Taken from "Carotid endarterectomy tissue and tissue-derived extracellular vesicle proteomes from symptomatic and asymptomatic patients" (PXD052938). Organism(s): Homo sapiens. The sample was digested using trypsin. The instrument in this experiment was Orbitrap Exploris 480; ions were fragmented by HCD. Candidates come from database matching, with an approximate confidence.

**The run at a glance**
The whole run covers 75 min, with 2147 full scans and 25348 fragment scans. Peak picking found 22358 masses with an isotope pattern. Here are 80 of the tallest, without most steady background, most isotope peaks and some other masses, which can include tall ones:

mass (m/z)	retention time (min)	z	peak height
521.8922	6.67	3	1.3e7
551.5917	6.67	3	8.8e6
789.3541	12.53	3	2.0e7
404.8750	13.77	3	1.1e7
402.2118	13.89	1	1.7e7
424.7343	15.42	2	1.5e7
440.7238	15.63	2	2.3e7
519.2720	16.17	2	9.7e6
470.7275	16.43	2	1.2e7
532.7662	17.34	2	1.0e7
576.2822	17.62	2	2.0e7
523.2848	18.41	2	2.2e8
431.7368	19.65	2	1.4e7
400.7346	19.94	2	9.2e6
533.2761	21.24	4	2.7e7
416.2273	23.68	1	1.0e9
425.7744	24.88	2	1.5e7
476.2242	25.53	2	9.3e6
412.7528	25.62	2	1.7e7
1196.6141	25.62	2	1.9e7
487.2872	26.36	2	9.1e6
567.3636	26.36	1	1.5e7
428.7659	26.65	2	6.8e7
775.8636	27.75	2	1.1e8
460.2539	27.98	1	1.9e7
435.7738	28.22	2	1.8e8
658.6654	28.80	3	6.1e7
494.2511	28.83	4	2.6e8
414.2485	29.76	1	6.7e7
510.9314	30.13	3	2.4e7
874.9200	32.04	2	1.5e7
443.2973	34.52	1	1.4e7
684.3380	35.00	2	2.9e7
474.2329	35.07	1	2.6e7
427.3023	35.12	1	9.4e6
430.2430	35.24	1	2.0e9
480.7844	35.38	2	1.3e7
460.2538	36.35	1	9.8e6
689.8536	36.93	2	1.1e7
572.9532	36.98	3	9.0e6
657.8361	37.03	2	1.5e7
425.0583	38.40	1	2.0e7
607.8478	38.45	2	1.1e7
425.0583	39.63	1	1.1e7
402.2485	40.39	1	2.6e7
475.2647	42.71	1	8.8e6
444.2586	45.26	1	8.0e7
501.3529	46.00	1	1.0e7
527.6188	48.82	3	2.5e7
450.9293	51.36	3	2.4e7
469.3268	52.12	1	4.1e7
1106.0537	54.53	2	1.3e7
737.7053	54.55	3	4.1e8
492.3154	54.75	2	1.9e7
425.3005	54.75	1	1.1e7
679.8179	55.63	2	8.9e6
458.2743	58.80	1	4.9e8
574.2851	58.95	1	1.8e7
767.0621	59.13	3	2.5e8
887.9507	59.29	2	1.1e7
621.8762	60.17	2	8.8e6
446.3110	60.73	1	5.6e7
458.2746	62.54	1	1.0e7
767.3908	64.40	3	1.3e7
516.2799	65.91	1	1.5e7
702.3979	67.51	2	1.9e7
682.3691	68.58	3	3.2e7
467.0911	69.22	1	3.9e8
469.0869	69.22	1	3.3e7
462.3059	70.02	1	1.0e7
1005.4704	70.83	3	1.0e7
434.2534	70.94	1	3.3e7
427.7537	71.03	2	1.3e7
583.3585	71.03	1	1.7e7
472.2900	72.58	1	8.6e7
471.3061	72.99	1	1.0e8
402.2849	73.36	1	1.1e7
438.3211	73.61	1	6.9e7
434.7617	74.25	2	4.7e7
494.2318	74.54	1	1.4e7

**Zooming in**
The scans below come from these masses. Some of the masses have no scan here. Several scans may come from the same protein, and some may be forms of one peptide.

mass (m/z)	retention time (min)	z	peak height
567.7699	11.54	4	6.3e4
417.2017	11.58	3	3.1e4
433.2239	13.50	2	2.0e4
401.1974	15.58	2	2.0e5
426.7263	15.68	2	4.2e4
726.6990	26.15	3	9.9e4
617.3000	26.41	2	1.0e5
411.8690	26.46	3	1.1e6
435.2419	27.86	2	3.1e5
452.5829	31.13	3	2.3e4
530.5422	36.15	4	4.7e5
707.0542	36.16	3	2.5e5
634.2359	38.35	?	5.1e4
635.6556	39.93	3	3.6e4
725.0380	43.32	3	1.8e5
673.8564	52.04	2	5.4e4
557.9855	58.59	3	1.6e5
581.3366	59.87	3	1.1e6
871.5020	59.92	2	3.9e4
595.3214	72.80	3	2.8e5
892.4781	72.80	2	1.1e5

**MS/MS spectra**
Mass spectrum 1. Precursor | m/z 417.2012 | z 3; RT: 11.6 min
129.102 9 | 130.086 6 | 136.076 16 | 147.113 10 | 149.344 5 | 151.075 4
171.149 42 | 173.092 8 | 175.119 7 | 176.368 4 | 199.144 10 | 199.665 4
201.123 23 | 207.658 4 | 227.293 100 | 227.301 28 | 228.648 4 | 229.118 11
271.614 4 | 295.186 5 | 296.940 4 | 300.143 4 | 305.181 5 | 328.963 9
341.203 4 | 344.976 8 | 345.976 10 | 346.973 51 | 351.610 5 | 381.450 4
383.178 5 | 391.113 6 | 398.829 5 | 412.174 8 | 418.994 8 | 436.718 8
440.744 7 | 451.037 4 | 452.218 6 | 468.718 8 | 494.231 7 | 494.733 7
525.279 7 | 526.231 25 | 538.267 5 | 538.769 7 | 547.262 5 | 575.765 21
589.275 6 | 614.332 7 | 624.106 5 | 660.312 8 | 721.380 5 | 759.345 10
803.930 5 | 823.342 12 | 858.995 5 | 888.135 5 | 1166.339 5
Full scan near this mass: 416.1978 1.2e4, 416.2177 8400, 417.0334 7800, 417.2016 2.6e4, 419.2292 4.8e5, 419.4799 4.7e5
Best match: VVDLM(diox)AHM(ox)ASK, 90%
Matched peaks: y1-H2O 129.10; y1-NH3 130.09; y1 147.11; a2 171.15; b2 199.14; y3 305.18; y7 2+ 412.17; y8-CH4SO 2+ 436.72; y4 452.22; y8 2+ 468.72; y9-CH4SO 2+ 494.23; y9-CH4SO 2+ M+1 494.73; y5-CH4SO 525.28; y9 2+ 526.23; y10 2+ 575.77; y5 589.28; y6 660.31; y7-CH4SO 759.35; y7 823.34

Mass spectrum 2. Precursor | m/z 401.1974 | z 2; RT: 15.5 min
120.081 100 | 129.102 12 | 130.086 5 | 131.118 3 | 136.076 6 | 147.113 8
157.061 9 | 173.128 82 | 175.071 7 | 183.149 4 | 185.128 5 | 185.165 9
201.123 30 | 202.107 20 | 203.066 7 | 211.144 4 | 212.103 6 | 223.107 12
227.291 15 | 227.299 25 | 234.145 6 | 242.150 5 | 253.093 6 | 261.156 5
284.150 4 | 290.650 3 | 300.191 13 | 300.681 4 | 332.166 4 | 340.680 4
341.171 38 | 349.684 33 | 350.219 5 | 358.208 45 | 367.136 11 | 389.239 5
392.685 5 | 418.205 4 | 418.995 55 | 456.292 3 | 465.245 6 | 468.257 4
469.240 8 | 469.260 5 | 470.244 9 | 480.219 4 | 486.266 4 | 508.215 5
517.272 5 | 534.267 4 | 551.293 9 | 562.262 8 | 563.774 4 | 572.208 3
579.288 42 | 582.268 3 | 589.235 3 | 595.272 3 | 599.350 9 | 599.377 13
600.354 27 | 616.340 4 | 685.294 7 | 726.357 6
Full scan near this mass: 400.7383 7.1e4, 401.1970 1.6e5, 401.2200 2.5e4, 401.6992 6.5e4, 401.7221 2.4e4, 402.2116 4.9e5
Best match: VIHDNFG, 75%
Matched peaks: imm(F) 120.08; a2 185.17; y2 223.11; b3 350.22; int(HDN) 367.14; precursor-NH3 2+ 392.69; b4 465.25; int(IHDN) 480.22; a5 551.29; b5-NH3 562.26; y5-NH3 572.21; b5 579.29; y5 589.24; y6-NH3 685.29; b6 726.36

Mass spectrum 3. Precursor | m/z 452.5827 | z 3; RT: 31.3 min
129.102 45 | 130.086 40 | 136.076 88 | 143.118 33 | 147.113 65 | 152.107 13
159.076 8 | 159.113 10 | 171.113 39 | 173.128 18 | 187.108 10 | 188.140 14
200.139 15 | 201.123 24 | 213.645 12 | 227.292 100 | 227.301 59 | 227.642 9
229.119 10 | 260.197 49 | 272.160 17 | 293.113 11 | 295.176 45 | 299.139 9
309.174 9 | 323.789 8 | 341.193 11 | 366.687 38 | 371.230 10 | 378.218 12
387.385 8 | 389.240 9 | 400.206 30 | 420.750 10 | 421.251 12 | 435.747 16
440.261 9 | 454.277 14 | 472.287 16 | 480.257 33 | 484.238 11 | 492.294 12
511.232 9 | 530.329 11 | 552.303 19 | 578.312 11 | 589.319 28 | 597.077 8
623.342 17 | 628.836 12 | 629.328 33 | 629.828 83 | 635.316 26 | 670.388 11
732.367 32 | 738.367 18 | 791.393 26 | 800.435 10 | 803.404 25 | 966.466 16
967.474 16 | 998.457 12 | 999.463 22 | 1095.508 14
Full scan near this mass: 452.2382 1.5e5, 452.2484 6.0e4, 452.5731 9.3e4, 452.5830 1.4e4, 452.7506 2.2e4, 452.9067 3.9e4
Best match: VTGEVHIGGVM(ox)LK, 35%
Matched peaks: y1-H2O 129.10; y1-NH3 130.09; y1 147.11; a2 173.13; b2 201.12; y2 260.20; y8 2+ 435.75; y11 2+ 578.31; y12 2+ 628.84

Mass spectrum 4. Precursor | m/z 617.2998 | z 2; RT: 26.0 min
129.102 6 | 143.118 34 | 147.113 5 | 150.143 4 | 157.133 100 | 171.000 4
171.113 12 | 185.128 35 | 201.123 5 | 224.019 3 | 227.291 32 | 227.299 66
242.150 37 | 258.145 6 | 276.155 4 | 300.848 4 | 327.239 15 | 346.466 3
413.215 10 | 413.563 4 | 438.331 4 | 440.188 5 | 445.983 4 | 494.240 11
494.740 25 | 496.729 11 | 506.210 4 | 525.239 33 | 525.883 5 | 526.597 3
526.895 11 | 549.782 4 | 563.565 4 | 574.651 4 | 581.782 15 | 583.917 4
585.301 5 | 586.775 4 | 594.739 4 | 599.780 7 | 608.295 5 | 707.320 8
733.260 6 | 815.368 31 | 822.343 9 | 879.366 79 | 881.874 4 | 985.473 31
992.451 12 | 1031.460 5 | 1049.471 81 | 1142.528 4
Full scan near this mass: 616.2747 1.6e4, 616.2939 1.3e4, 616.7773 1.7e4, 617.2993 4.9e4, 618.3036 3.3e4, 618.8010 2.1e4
Best match: AIGIGDM(ox)FHEK, 99%
Matched peaks: y1-H2O 129.10; int(IG-CO) 143.12; y1 147.11; a2 157.13; int(IG) 171.11; b2 185.13; b3 242.15; y2-H2O 258.15; y2 276.16; y3 413.22; y7 2+ 440.19; y8 2+ 496.73; y9 2+ 525.24; y10-CH4SO 2+ 549.78; y10 2+ 581.78; precursor-CH4SO 2+ 585.30; precursor-H2O 2+ 608.30; y5 707.32; y7-CH4SO 815.37; y6 822.34; y7 879.37; y9-CH4SO 985.47; y8 992.45; y9-H2O 1031.46; y9 1049.47

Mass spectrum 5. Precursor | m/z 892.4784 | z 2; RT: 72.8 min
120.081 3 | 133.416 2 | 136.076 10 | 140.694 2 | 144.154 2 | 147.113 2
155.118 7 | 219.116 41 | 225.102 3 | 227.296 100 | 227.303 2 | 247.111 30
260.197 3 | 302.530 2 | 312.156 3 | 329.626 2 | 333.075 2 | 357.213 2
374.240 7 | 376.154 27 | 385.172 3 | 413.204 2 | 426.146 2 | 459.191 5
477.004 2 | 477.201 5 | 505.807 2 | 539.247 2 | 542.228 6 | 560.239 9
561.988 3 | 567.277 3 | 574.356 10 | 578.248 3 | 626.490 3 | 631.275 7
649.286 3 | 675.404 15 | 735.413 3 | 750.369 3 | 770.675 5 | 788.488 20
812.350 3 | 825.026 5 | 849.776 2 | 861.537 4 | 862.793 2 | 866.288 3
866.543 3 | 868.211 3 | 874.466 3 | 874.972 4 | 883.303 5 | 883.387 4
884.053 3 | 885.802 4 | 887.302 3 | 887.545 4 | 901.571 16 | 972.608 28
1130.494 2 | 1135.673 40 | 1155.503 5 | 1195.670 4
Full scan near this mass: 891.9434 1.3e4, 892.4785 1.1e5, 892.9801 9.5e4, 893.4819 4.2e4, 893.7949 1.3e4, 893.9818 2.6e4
Best match: M(ox)VETTAYALLTSLNLK, 99%
Matched peaks: imm(Y) 136.08; y1 147.11; a2 219.12; b2 247.11; y2 260.20; b3-CH4SO 312.16; y3-NH3 357.21; y3 374.24; b3 376.15; b4-CH4SO 413.20; b4-H2O 459.19; b4 477.20; b5-H2O 560.24; y5 574.36; b5 578.25; b6-H2O 631.28; b6 649.29; y6 675.40; y7 788.49; b7 812.35; b8 883.39; y8 901.57; y9 972.61; y10 1135.67

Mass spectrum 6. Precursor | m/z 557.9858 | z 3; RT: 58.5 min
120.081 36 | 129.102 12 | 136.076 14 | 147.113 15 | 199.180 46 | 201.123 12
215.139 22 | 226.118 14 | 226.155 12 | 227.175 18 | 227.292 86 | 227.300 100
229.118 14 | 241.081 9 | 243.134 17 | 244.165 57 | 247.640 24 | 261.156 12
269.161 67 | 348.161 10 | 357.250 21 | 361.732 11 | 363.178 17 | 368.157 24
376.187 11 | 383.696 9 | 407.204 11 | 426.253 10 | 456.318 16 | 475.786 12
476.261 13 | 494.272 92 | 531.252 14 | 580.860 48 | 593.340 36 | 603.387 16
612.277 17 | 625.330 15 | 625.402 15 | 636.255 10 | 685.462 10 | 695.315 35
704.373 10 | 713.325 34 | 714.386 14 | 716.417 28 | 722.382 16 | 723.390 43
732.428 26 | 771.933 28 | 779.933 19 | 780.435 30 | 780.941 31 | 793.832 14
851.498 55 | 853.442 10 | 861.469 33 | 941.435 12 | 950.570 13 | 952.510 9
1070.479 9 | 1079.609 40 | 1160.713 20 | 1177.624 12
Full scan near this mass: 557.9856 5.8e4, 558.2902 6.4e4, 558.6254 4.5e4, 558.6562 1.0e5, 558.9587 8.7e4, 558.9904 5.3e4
Best match: LLERLPEVEVPQHL, 99%
Matched peaks: a2 199.18; b2 227.18; y4 2+ 247.64; y2 269.16; b6 2+ 361.73; int(PQH) 363.18; b7 2+ 426.25; b8 2+ 475.79; y4-H2O 476.26; y4 494.27; y5 593.34; b5 625.40; y6-H2O 704.37; y12-H2O 2+ 714.39; y6 722.38; y12 2+ 723.39; y13 2+ 779.93; y13 2+ M+1 780.44; y13 2+ M+2 780.94; b7 851.50; b8 950.57; b9 1079.61

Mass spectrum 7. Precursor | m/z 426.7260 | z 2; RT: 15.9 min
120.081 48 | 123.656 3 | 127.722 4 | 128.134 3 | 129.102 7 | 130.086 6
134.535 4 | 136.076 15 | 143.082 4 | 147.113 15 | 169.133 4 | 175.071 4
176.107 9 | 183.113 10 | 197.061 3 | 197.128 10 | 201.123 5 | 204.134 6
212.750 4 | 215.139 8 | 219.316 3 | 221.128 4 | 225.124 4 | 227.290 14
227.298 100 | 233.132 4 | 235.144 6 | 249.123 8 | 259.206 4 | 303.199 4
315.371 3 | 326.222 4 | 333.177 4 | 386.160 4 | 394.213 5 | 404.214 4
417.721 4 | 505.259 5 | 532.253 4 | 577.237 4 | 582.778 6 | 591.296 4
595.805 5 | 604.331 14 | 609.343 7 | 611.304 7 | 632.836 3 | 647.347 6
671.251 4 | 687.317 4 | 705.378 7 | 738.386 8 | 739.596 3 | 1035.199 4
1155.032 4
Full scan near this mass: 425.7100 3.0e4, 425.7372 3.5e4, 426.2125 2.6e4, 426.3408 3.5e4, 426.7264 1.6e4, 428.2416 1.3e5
Best match: FTVTAEGK, 99%
Matched peaks: imm(F) 120.08; y1-H2O 129.10; y1-NH3 130.09; y1 147.11; y2 204.13; a2 221.13; b2 249.12; y3 333.18; y4 404.21; precursor-H2O 2+ 417.72; y5 505.26; y6 604.33; y7 705.38

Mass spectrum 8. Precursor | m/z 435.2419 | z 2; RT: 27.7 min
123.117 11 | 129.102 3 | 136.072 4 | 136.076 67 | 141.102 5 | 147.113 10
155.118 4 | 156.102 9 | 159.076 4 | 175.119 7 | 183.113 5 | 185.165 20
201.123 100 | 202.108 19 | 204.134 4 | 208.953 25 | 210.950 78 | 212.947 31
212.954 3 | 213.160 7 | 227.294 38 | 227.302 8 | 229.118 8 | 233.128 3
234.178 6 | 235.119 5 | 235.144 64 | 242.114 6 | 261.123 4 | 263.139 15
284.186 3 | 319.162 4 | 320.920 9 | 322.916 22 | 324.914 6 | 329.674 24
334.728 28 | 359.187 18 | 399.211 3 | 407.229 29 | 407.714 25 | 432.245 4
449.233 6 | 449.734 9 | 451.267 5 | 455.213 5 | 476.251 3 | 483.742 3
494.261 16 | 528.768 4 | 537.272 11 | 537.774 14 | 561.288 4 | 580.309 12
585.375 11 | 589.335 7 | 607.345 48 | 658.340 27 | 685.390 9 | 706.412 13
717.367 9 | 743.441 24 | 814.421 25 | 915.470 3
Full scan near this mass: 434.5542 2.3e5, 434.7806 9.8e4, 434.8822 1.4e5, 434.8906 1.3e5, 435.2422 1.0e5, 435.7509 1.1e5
Best match: YVLSPYK, 99%
Matched peaks: y1-H2O 129.10; imm(Y) 136.08; y1 147.11; a2 235.14; b2 263.14; y3 407.23; y4-H2O 476.25; y4 494.26; y5-H2O 589.34; y5 607.35; y6 706.41
Probably mixed in: DIASTPHELYR (3+), giving y1 175.12; b2 229.12; y3 451.27; y4 580.31; y5 717.37; y6 814.42; y7 915.47

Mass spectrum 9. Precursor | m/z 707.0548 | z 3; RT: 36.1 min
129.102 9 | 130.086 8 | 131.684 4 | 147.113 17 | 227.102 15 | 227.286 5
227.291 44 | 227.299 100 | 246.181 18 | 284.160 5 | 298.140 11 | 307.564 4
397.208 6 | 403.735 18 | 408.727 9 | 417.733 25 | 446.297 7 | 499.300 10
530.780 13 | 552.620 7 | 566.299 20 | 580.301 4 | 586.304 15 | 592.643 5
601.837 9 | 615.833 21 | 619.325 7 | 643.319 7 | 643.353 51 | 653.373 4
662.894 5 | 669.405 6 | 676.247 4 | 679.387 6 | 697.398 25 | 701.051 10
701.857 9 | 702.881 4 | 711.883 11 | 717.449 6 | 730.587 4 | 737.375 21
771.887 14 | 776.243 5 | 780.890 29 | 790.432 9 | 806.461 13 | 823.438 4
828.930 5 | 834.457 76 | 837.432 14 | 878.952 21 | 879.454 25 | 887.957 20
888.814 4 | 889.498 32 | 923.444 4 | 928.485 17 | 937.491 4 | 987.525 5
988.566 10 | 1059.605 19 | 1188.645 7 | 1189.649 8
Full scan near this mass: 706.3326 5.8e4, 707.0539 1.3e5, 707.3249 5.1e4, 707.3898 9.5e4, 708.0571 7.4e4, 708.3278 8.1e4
Best match: GRVSVPTHPEAVGDASLTVVK, 99%
Matched peaks: y1-H2O 129.10; y1-NH3 130.09; y1 147.11; int(PE) 227.10; y2 246.18; int(SVP) 284.16; int(PEA) 298.14; int(PEAV) 397.21; b8-H2O 2+ 408.73; b8 2+ 417.73; y4 446.30; b5 499.30; b10 2+ 530.78; b11 2+ 566.30; b12 2+ 615.83; y13 2+ 643.35; a7 669.41; b7-H2O 679.39; b7 697.40; precursor-H2O 3+ 701.05; b14 2+ 701.86; y14-H2O 2+ 702.88; y14 2+ 711.88; y7 717.45; b15 2+ 737.38; b16-H2O 2+ 771.89; b16 2+ 780.89; a8 806.46; b8 834.46; b17 2+ 837.43; b18-H2O 2+ 878.95; b18-H2O 2+ M+1 879.45; b18 2+ 887.96; y9 889.50; b19-H2O 2+ 928.49; b19 2+ 937.49; y10 988.57; y11 1059.61; y12 1188.65; y12 M+1 1189.65

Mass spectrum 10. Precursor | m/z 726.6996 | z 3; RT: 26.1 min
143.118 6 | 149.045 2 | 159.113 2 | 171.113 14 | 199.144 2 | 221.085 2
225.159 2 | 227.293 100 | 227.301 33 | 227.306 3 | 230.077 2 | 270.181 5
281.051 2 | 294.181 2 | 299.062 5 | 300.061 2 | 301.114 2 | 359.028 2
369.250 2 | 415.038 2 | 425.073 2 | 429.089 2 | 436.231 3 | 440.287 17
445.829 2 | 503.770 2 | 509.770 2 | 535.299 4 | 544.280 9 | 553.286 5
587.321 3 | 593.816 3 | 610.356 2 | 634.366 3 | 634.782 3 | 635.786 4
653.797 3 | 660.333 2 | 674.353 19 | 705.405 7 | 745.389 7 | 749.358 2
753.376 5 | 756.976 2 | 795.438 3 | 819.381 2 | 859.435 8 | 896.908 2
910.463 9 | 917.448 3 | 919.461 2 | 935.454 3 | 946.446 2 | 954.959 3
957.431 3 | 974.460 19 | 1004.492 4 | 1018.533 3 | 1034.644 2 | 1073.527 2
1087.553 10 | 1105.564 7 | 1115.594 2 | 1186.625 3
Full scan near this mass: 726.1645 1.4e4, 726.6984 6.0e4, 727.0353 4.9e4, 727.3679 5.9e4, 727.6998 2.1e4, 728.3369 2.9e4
Best match: VAVVQHAPSESVDNASM(ox)PPVK, 99%
Matched peaks: a2 143.12; b2 171.11; int(VV) 199.14; int(DN) 230.08; b3 270.18; int(PPV) 294.18; int(DNA) 301.11; b4 369.25; int(VQHA) 436.23; y4 440.29; b10 2+ 509.77; b11-H2O 2+ 544.28; b11 2+ 553.29; y5 587.32; b12-H2O 2+ 593.82; y6-CH4SO 610.36; b6 634.37; b13 2+ 660.33; y6 674.35; b7 705.41; y7 745.39; y8-CH4SO 795.44; y8 859.44; y17-NH3 2+ 896.91; y9-CH4SO 910.46; y18-NH3 2+ 946.45; y18 2+ 954.96; y9-NH3 957.43; y9 974.46; y19 2+ 1004.49; b10 1018.53; y10 1073.53; b11-H2O 1087.55; b11 1105.56; b12-H2O 1186.63

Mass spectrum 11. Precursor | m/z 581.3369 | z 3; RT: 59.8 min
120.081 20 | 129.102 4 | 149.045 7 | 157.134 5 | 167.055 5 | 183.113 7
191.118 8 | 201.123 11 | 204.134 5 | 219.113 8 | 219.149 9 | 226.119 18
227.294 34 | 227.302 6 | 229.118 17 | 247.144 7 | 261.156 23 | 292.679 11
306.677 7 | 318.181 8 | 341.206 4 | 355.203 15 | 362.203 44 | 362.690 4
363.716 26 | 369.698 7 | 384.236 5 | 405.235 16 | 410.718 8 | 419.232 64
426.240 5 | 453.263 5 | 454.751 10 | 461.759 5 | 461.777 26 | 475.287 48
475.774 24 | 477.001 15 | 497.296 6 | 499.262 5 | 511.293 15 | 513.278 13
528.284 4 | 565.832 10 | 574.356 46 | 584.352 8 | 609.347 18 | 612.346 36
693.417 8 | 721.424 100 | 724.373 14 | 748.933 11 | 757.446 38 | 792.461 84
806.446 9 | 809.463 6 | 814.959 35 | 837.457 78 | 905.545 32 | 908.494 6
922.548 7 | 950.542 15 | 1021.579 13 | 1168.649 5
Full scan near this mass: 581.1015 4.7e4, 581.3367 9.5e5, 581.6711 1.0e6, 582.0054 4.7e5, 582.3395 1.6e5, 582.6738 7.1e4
Best match: LDQRVPQIAFVITGGK, 99%
Matched peaks: imm(F) 120.08; y1-H2O 129.10; int(AF-CO) 191.12; a2 201.12; y2 204.13; int(AF) 219.11; int(FV-CO) 219.15; int(PQ) 226.12; b2 229.12; int(FV) 247.14; y3 261.16; b5 2+ 306.68; int(AFV) 318.18; b6 2+ 355.20; y4 362.20; int(QRV) 384.24; b7-NH3 2+ 410.72; b7 2+ 419.23; y5 475.29; b8 2+ 475.77; int(DQRV) 499.26; b9 2+ 511.29; b4 513.28; y11 2+ 565.83; y6 574.36; a5 584.35; b5 612.35; y13 2+ 693.42; y7 721.42; y14-NH3 2+ 748.93; y14 2+ 757.45; y8 792.46; y15-NH3 2+ 806.45; a7 809.46; y15 2+ 814.96; b7 837.46; y9 905.55; a8 922.55; b8 950.54; b9 1021.58; b10 1168.65

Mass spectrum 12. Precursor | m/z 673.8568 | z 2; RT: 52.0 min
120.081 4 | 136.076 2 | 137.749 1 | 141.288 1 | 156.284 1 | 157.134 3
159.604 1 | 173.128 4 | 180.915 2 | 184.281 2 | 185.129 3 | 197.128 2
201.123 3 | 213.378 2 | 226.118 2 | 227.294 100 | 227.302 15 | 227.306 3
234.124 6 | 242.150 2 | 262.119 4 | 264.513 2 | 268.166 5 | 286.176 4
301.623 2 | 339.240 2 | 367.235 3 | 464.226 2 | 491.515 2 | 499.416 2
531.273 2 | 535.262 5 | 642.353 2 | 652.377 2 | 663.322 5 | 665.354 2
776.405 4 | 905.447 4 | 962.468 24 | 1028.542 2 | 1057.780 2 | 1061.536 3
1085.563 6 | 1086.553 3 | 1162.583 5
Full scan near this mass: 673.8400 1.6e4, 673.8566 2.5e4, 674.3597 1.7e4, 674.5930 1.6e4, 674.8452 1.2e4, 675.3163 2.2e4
Best match: LATVGELQAAW(diox)R, 85%
Matched peaks: a2 157.13; b2 185.13; b3-H2O 268.17; b3 286.18; b4-H2O 367.24; y3 464.23; y9 2+ 531.27; y4 535.26; y5 663.32; y6 776.41; y7 905.45; y8 962.47; y9 1061.54; y10 1162.58

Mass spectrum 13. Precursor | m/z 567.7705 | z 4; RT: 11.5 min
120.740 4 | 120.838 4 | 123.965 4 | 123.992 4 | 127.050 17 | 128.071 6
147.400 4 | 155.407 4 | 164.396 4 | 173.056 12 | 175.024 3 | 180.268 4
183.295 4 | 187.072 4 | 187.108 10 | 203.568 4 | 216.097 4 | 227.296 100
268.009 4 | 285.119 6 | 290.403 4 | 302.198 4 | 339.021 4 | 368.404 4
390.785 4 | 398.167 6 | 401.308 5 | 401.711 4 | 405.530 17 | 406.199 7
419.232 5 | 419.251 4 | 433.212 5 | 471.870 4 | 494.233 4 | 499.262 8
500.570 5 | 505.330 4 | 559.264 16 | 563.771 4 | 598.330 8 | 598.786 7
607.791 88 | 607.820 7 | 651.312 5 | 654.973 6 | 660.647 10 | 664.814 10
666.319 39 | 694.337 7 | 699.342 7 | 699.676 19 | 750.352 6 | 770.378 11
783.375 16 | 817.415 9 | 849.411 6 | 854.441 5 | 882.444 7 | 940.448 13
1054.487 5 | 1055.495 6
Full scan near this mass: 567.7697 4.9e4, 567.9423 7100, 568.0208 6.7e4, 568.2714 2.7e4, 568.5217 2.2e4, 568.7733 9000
Best match: GDVGIRGDP(ox)GNPGQDSQERGP(ox)K, 35%
Matched peaks: b2 173.06; int(SQ) 216.10; int(P(ox)GN) 285.12; int(PGQD) 398.17; y11 3+ 405.53; b9-H2O 2+ 433.21; y10 2+ 559.26; b6 598.33; y11-H2O 2+ 598.79; y11 2+ 607.79; y12 2+ 664.81; y19 3+ 666.32; y20 3+ 699.34; b8 770.38; y7 817.42; b10 940.45; b11 1054.49; b11 M+1 1055.50

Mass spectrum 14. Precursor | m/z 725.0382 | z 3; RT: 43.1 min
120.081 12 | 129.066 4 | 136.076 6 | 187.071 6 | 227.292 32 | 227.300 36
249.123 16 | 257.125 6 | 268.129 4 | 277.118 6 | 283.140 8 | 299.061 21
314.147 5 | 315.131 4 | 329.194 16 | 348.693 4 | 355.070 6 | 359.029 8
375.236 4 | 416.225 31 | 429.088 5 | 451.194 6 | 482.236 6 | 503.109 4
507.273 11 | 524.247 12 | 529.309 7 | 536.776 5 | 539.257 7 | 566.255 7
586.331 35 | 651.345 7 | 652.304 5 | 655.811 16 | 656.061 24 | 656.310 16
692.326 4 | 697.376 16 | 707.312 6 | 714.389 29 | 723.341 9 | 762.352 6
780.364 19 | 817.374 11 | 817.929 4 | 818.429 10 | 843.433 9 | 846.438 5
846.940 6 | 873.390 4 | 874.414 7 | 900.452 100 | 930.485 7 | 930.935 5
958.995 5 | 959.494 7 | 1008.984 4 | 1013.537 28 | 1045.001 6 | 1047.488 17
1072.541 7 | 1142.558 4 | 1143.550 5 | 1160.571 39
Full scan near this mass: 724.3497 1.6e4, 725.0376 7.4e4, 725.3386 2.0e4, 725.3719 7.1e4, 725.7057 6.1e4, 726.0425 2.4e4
Best match: GAQGPAGP(ox)AGPP(ox)GLIGEQGISGPR, 70%
Matched peaks: b2 129.07; int(GE) 187.07; b3 257.13; int(GPP(ox)) 268.13; int(QGP) 283.14; b4 314.15; int(GEQ) 315.13; y3 329.19; y7-H2O 2+ 348.69; y4 416.23; b6 482.24; y10 2+ 507.27; y5 529.31; b7 539.26; y6 586.33; b8 652.30; y14 2+ 697.38; y7 714.39; b9 723.34; b10-H2O 762.35; b10 780.36; y17 2+ 817.93; y8 843.43; y18 2+ 846.44; y18 2+ M+1 846.94; y9 900.45; y20 2+ 930.49; y21 2+ 959.00; y21 2+ M+1 959.49; y10 1013.54; b13 1047.49; b14-H2O 1142.56; b14-NH3 1143.55; b14 1160.57

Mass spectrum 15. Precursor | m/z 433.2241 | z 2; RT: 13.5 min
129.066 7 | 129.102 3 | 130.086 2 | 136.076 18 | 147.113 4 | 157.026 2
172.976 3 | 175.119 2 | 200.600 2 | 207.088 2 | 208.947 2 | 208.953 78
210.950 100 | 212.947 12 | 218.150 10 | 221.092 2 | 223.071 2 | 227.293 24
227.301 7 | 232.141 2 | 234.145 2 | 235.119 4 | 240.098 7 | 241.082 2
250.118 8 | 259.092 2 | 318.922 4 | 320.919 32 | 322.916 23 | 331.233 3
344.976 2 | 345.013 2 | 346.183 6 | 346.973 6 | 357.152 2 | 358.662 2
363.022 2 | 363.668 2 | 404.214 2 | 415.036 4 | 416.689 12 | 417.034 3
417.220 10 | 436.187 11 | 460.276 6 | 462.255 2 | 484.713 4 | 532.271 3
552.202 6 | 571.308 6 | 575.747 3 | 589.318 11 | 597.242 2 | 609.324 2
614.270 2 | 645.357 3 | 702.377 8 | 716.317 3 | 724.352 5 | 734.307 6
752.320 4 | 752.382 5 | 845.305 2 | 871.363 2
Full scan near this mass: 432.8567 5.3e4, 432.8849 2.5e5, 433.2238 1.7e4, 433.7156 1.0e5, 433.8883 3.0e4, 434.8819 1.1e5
Best match: YGIQADAK, 90%
Matched peaks: y1-H2O 129.10; y1-NH3 130.09; imm(Y) 136.08; y1 147.11; y2 218.15; b2 221.09; y4 404.21; y5 532.27; y6 645.36; y7 702.38
Probably mixed in: NYEEIAK (2+), giving y3 331.23; y4 460.28; y5 589.32; y6 752.38

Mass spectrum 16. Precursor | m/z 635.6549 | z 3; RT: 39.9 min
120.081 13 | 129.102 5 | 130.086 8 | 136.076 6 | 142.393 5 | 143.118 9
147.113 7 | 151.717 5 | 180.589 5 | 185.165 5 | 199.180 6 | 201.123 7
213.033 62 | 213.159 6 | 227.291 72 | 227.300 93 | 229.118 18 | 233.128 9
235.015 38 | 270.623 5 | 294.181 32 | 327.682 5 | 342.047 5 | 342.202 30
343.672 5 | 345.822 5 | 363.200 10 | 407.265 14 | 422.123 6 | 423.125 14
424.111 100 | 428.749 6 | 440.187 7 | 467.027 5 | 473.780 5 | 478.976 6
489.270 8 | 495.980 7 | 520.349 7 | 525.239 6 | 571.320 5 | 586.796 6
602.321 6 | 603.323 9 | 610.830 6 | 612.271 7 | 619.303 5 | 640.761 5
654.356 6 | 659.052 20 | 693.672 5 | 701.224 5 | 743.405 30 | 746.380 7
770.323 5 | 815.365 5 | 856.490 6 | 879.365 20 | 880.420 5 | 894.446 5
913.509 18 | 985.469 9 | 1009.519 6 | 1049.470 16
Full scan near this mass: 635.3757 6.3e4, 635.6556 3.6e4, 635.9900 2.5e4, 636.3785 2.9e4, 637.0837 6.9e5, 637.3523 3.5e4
Relative to scan 4, this peptide measures about 671.36 Da heavier. The peaks in common include scan 4's y1, y7, y7 2+, y9 and y9 2+. Moved by the same mass: scan 4's b2 to 856.49 (b8 here), b3 to 913.51 (b9 here).
Best match: RDVTVTAIGIGDM(ox)FHEK, 80%
Matched peaks: imm(F) 120.08; y1-H2O 129.10; y1-NH3 130.09; y1 147.11; b6-H2O 2+ 327.68; b7-H2O 2+ 363.20; b8 2+ 428.75; y7 2+ 440.19; y9 2+ 525.24; b5 571.32; b6-H2O 654.36; b7 743.41; y7-CH4SO 815.37; b8 856.49; y7 879.37; b9 913.51; y9-CH4SO 985.47; y9 1049.47

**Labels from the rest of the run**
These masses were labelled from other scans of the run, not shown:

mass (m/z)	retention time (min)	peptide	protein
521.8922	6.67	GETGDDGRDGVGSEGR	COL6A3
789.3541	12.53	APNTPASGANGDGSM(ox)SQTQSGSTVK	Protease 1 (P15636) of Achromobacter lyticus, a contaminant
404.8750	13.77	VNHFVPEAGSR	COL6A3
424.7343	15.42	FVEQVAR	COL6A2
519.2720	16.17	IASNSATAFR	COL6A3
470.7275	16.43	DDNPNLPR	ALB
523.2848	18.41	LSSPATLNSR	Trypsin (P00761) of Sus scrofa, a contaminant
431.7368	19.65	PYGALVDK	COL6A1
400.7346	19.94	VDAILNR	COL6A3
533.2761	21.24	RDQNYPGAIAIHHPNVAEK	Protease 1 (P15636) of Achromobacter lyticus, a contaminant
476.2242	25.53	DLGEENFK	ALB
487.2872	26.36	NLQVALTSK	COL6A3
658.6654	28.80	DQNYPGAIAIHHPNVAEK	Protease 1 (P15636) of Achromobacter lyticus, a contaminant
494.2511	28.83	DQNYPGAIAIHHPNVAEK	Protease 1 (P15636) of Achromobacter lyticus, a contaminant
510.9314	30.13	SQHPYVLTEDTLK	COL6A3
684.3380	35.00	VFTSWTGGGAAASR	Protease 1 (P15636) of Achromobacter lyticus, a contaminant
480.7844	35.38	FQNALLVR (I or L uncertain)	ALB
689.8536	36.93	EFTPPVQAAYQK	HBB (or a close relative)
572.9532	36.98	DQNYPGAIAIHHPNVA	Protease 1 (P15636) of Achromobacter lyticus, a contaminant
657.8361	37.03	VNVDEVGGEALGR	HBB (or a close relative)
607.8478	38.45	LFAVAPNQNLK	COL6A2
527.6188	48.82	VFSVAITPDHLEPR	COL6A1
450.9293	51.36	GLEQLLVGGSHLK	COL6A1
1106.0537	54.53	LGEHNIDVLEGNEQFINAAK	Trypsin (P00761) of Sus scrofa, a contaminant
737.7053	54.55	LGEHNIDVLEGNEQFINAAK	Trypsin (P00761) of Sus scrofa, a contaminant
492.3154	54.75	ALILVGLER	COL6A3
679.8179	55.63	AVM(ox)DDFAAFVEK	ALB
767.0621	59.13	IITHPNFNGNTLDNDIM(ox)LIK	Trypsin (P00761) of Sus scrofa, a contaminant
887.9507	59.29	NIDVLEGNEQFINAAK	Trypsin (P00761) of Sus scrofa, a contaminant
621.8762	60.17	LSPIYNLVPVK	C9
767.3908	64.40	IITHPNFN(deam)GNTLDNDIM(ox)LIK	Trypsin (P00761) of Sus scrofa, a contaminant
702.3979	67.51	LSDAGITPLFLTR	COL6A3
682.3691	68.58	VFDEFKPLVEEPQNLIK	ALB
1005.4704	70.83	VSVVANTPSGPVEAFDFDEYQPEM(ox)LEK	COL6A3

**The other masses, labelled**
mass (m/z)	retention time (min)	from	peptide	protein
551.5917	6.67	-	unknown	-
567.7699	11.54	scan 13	GDVGIRGDP(ox)GNPGQDSQERGP(ox)K (only a guess)	COL6A3, if the peptide is right
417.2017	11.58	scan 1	VVDLM(diox)AHM(ox)ASK	GAPDH
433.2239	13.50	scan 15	YGIQADAK	FERMT2
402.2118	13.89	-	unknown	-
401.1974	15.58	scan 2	VIHDNFG (uncertain)	GAPDH, if the peptide is right
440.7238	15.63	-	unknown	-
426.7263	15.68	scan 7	FTVTAEGK	C3
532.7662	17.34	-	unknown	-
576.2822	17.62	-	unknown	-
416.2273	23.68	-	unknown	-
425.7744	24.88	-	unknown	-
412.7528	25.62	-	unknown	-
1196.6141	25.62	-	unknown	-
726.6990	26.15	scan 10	VAVVQHAPSESVDNASM(ox)PPVK	COL6A3
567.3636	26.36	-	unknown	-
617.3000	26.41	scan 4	AIGIGDM(ox)FHEK	COL6A2
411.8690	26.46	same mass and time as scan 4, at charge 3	AIGIGDM(ox)FHEK	COL6A2
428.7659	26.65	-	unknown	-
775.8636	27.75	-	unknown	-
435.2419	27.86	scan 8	YVLSPYK	C5
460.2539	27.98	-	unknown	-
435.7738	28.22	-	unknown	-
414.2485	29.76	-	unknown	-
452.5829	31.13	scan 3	VTGEVHIGGVM(ox)LK (only a guess)	FERMT2, if the peptide is right
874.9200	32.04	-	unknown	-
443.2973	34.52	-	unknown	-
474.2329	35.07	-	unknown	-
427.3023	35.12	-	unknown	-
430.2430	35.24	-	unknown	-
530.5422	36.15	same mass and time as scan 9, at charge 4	GRVSVPTHPEAVGDASLTVVK	VCAN
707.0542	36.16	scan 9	GRVSVPTHPEAVGDASLTVVK	VCAN
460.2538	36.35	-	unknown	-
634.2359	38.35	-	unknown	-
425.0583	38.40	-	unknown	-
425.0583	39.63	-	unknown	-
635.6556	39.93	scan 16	RDVTVTAIGIGDM(ox)FHEK (uncertain)	COL6A2, if the peptide is right
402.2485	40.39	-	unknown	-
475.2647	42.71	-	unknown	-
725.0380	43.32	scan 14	GAQGPAGP(ox)AGPP(ox)GLIGEQGISGPR (uncertain)	COL6A3, if the peptide is right
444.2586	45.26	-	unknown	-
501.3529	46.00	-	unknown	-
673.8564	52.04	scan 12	LATVGELQAAW(diox)R	VCAN
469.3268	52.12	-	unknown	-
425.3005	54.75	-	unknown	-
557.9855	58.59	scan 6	LLERLPEVEVPQHL	NUCB1
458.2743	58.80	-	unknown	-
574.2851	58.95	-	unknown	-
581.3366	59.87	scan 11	LDQRVPQIAFVITGGK	COL6A3
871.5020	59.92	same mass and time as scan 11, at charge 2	LDQRVPQIAFVITGGK	COL6A3
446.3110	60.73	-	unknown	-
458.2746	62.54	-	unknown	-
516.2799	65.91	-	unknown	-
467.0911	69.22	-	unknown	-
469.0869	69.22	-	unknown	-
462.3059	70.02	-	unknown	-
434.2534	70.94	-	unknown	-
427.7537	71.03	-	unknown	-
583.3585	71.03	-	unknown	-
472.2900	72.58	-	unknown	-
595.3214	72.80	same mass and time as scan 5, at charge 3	M(ox)VETTAYALLTSLNLK	C5
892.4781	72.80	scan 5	M(ox)VETTAYALLTSLNLK	C5
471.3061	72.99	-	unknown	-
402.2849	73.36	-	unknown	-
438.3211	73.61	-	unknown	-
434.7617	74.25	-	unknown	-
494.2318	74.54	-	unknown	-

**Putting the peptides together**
- Scans 5 and 8: 2 peptides of Complement C5 (C5, P01031). These scans cover residues 347-353 and 1247-1262 of its 1676 residues.
- Scans 9 and 12: 2 peptides of Versican core protein (VCAN, P13611). These scans cover residues 99-119 and 277-288 of its 3396 residues.
- Scans 10 and 11: 2 peptides of Collagen alpha-3(VI) chain (COL6A3, P12111). These scans cover residues 1739-1754 and 2664-2684 of its 3177 residues. Scans 13 and 14 may belong here too.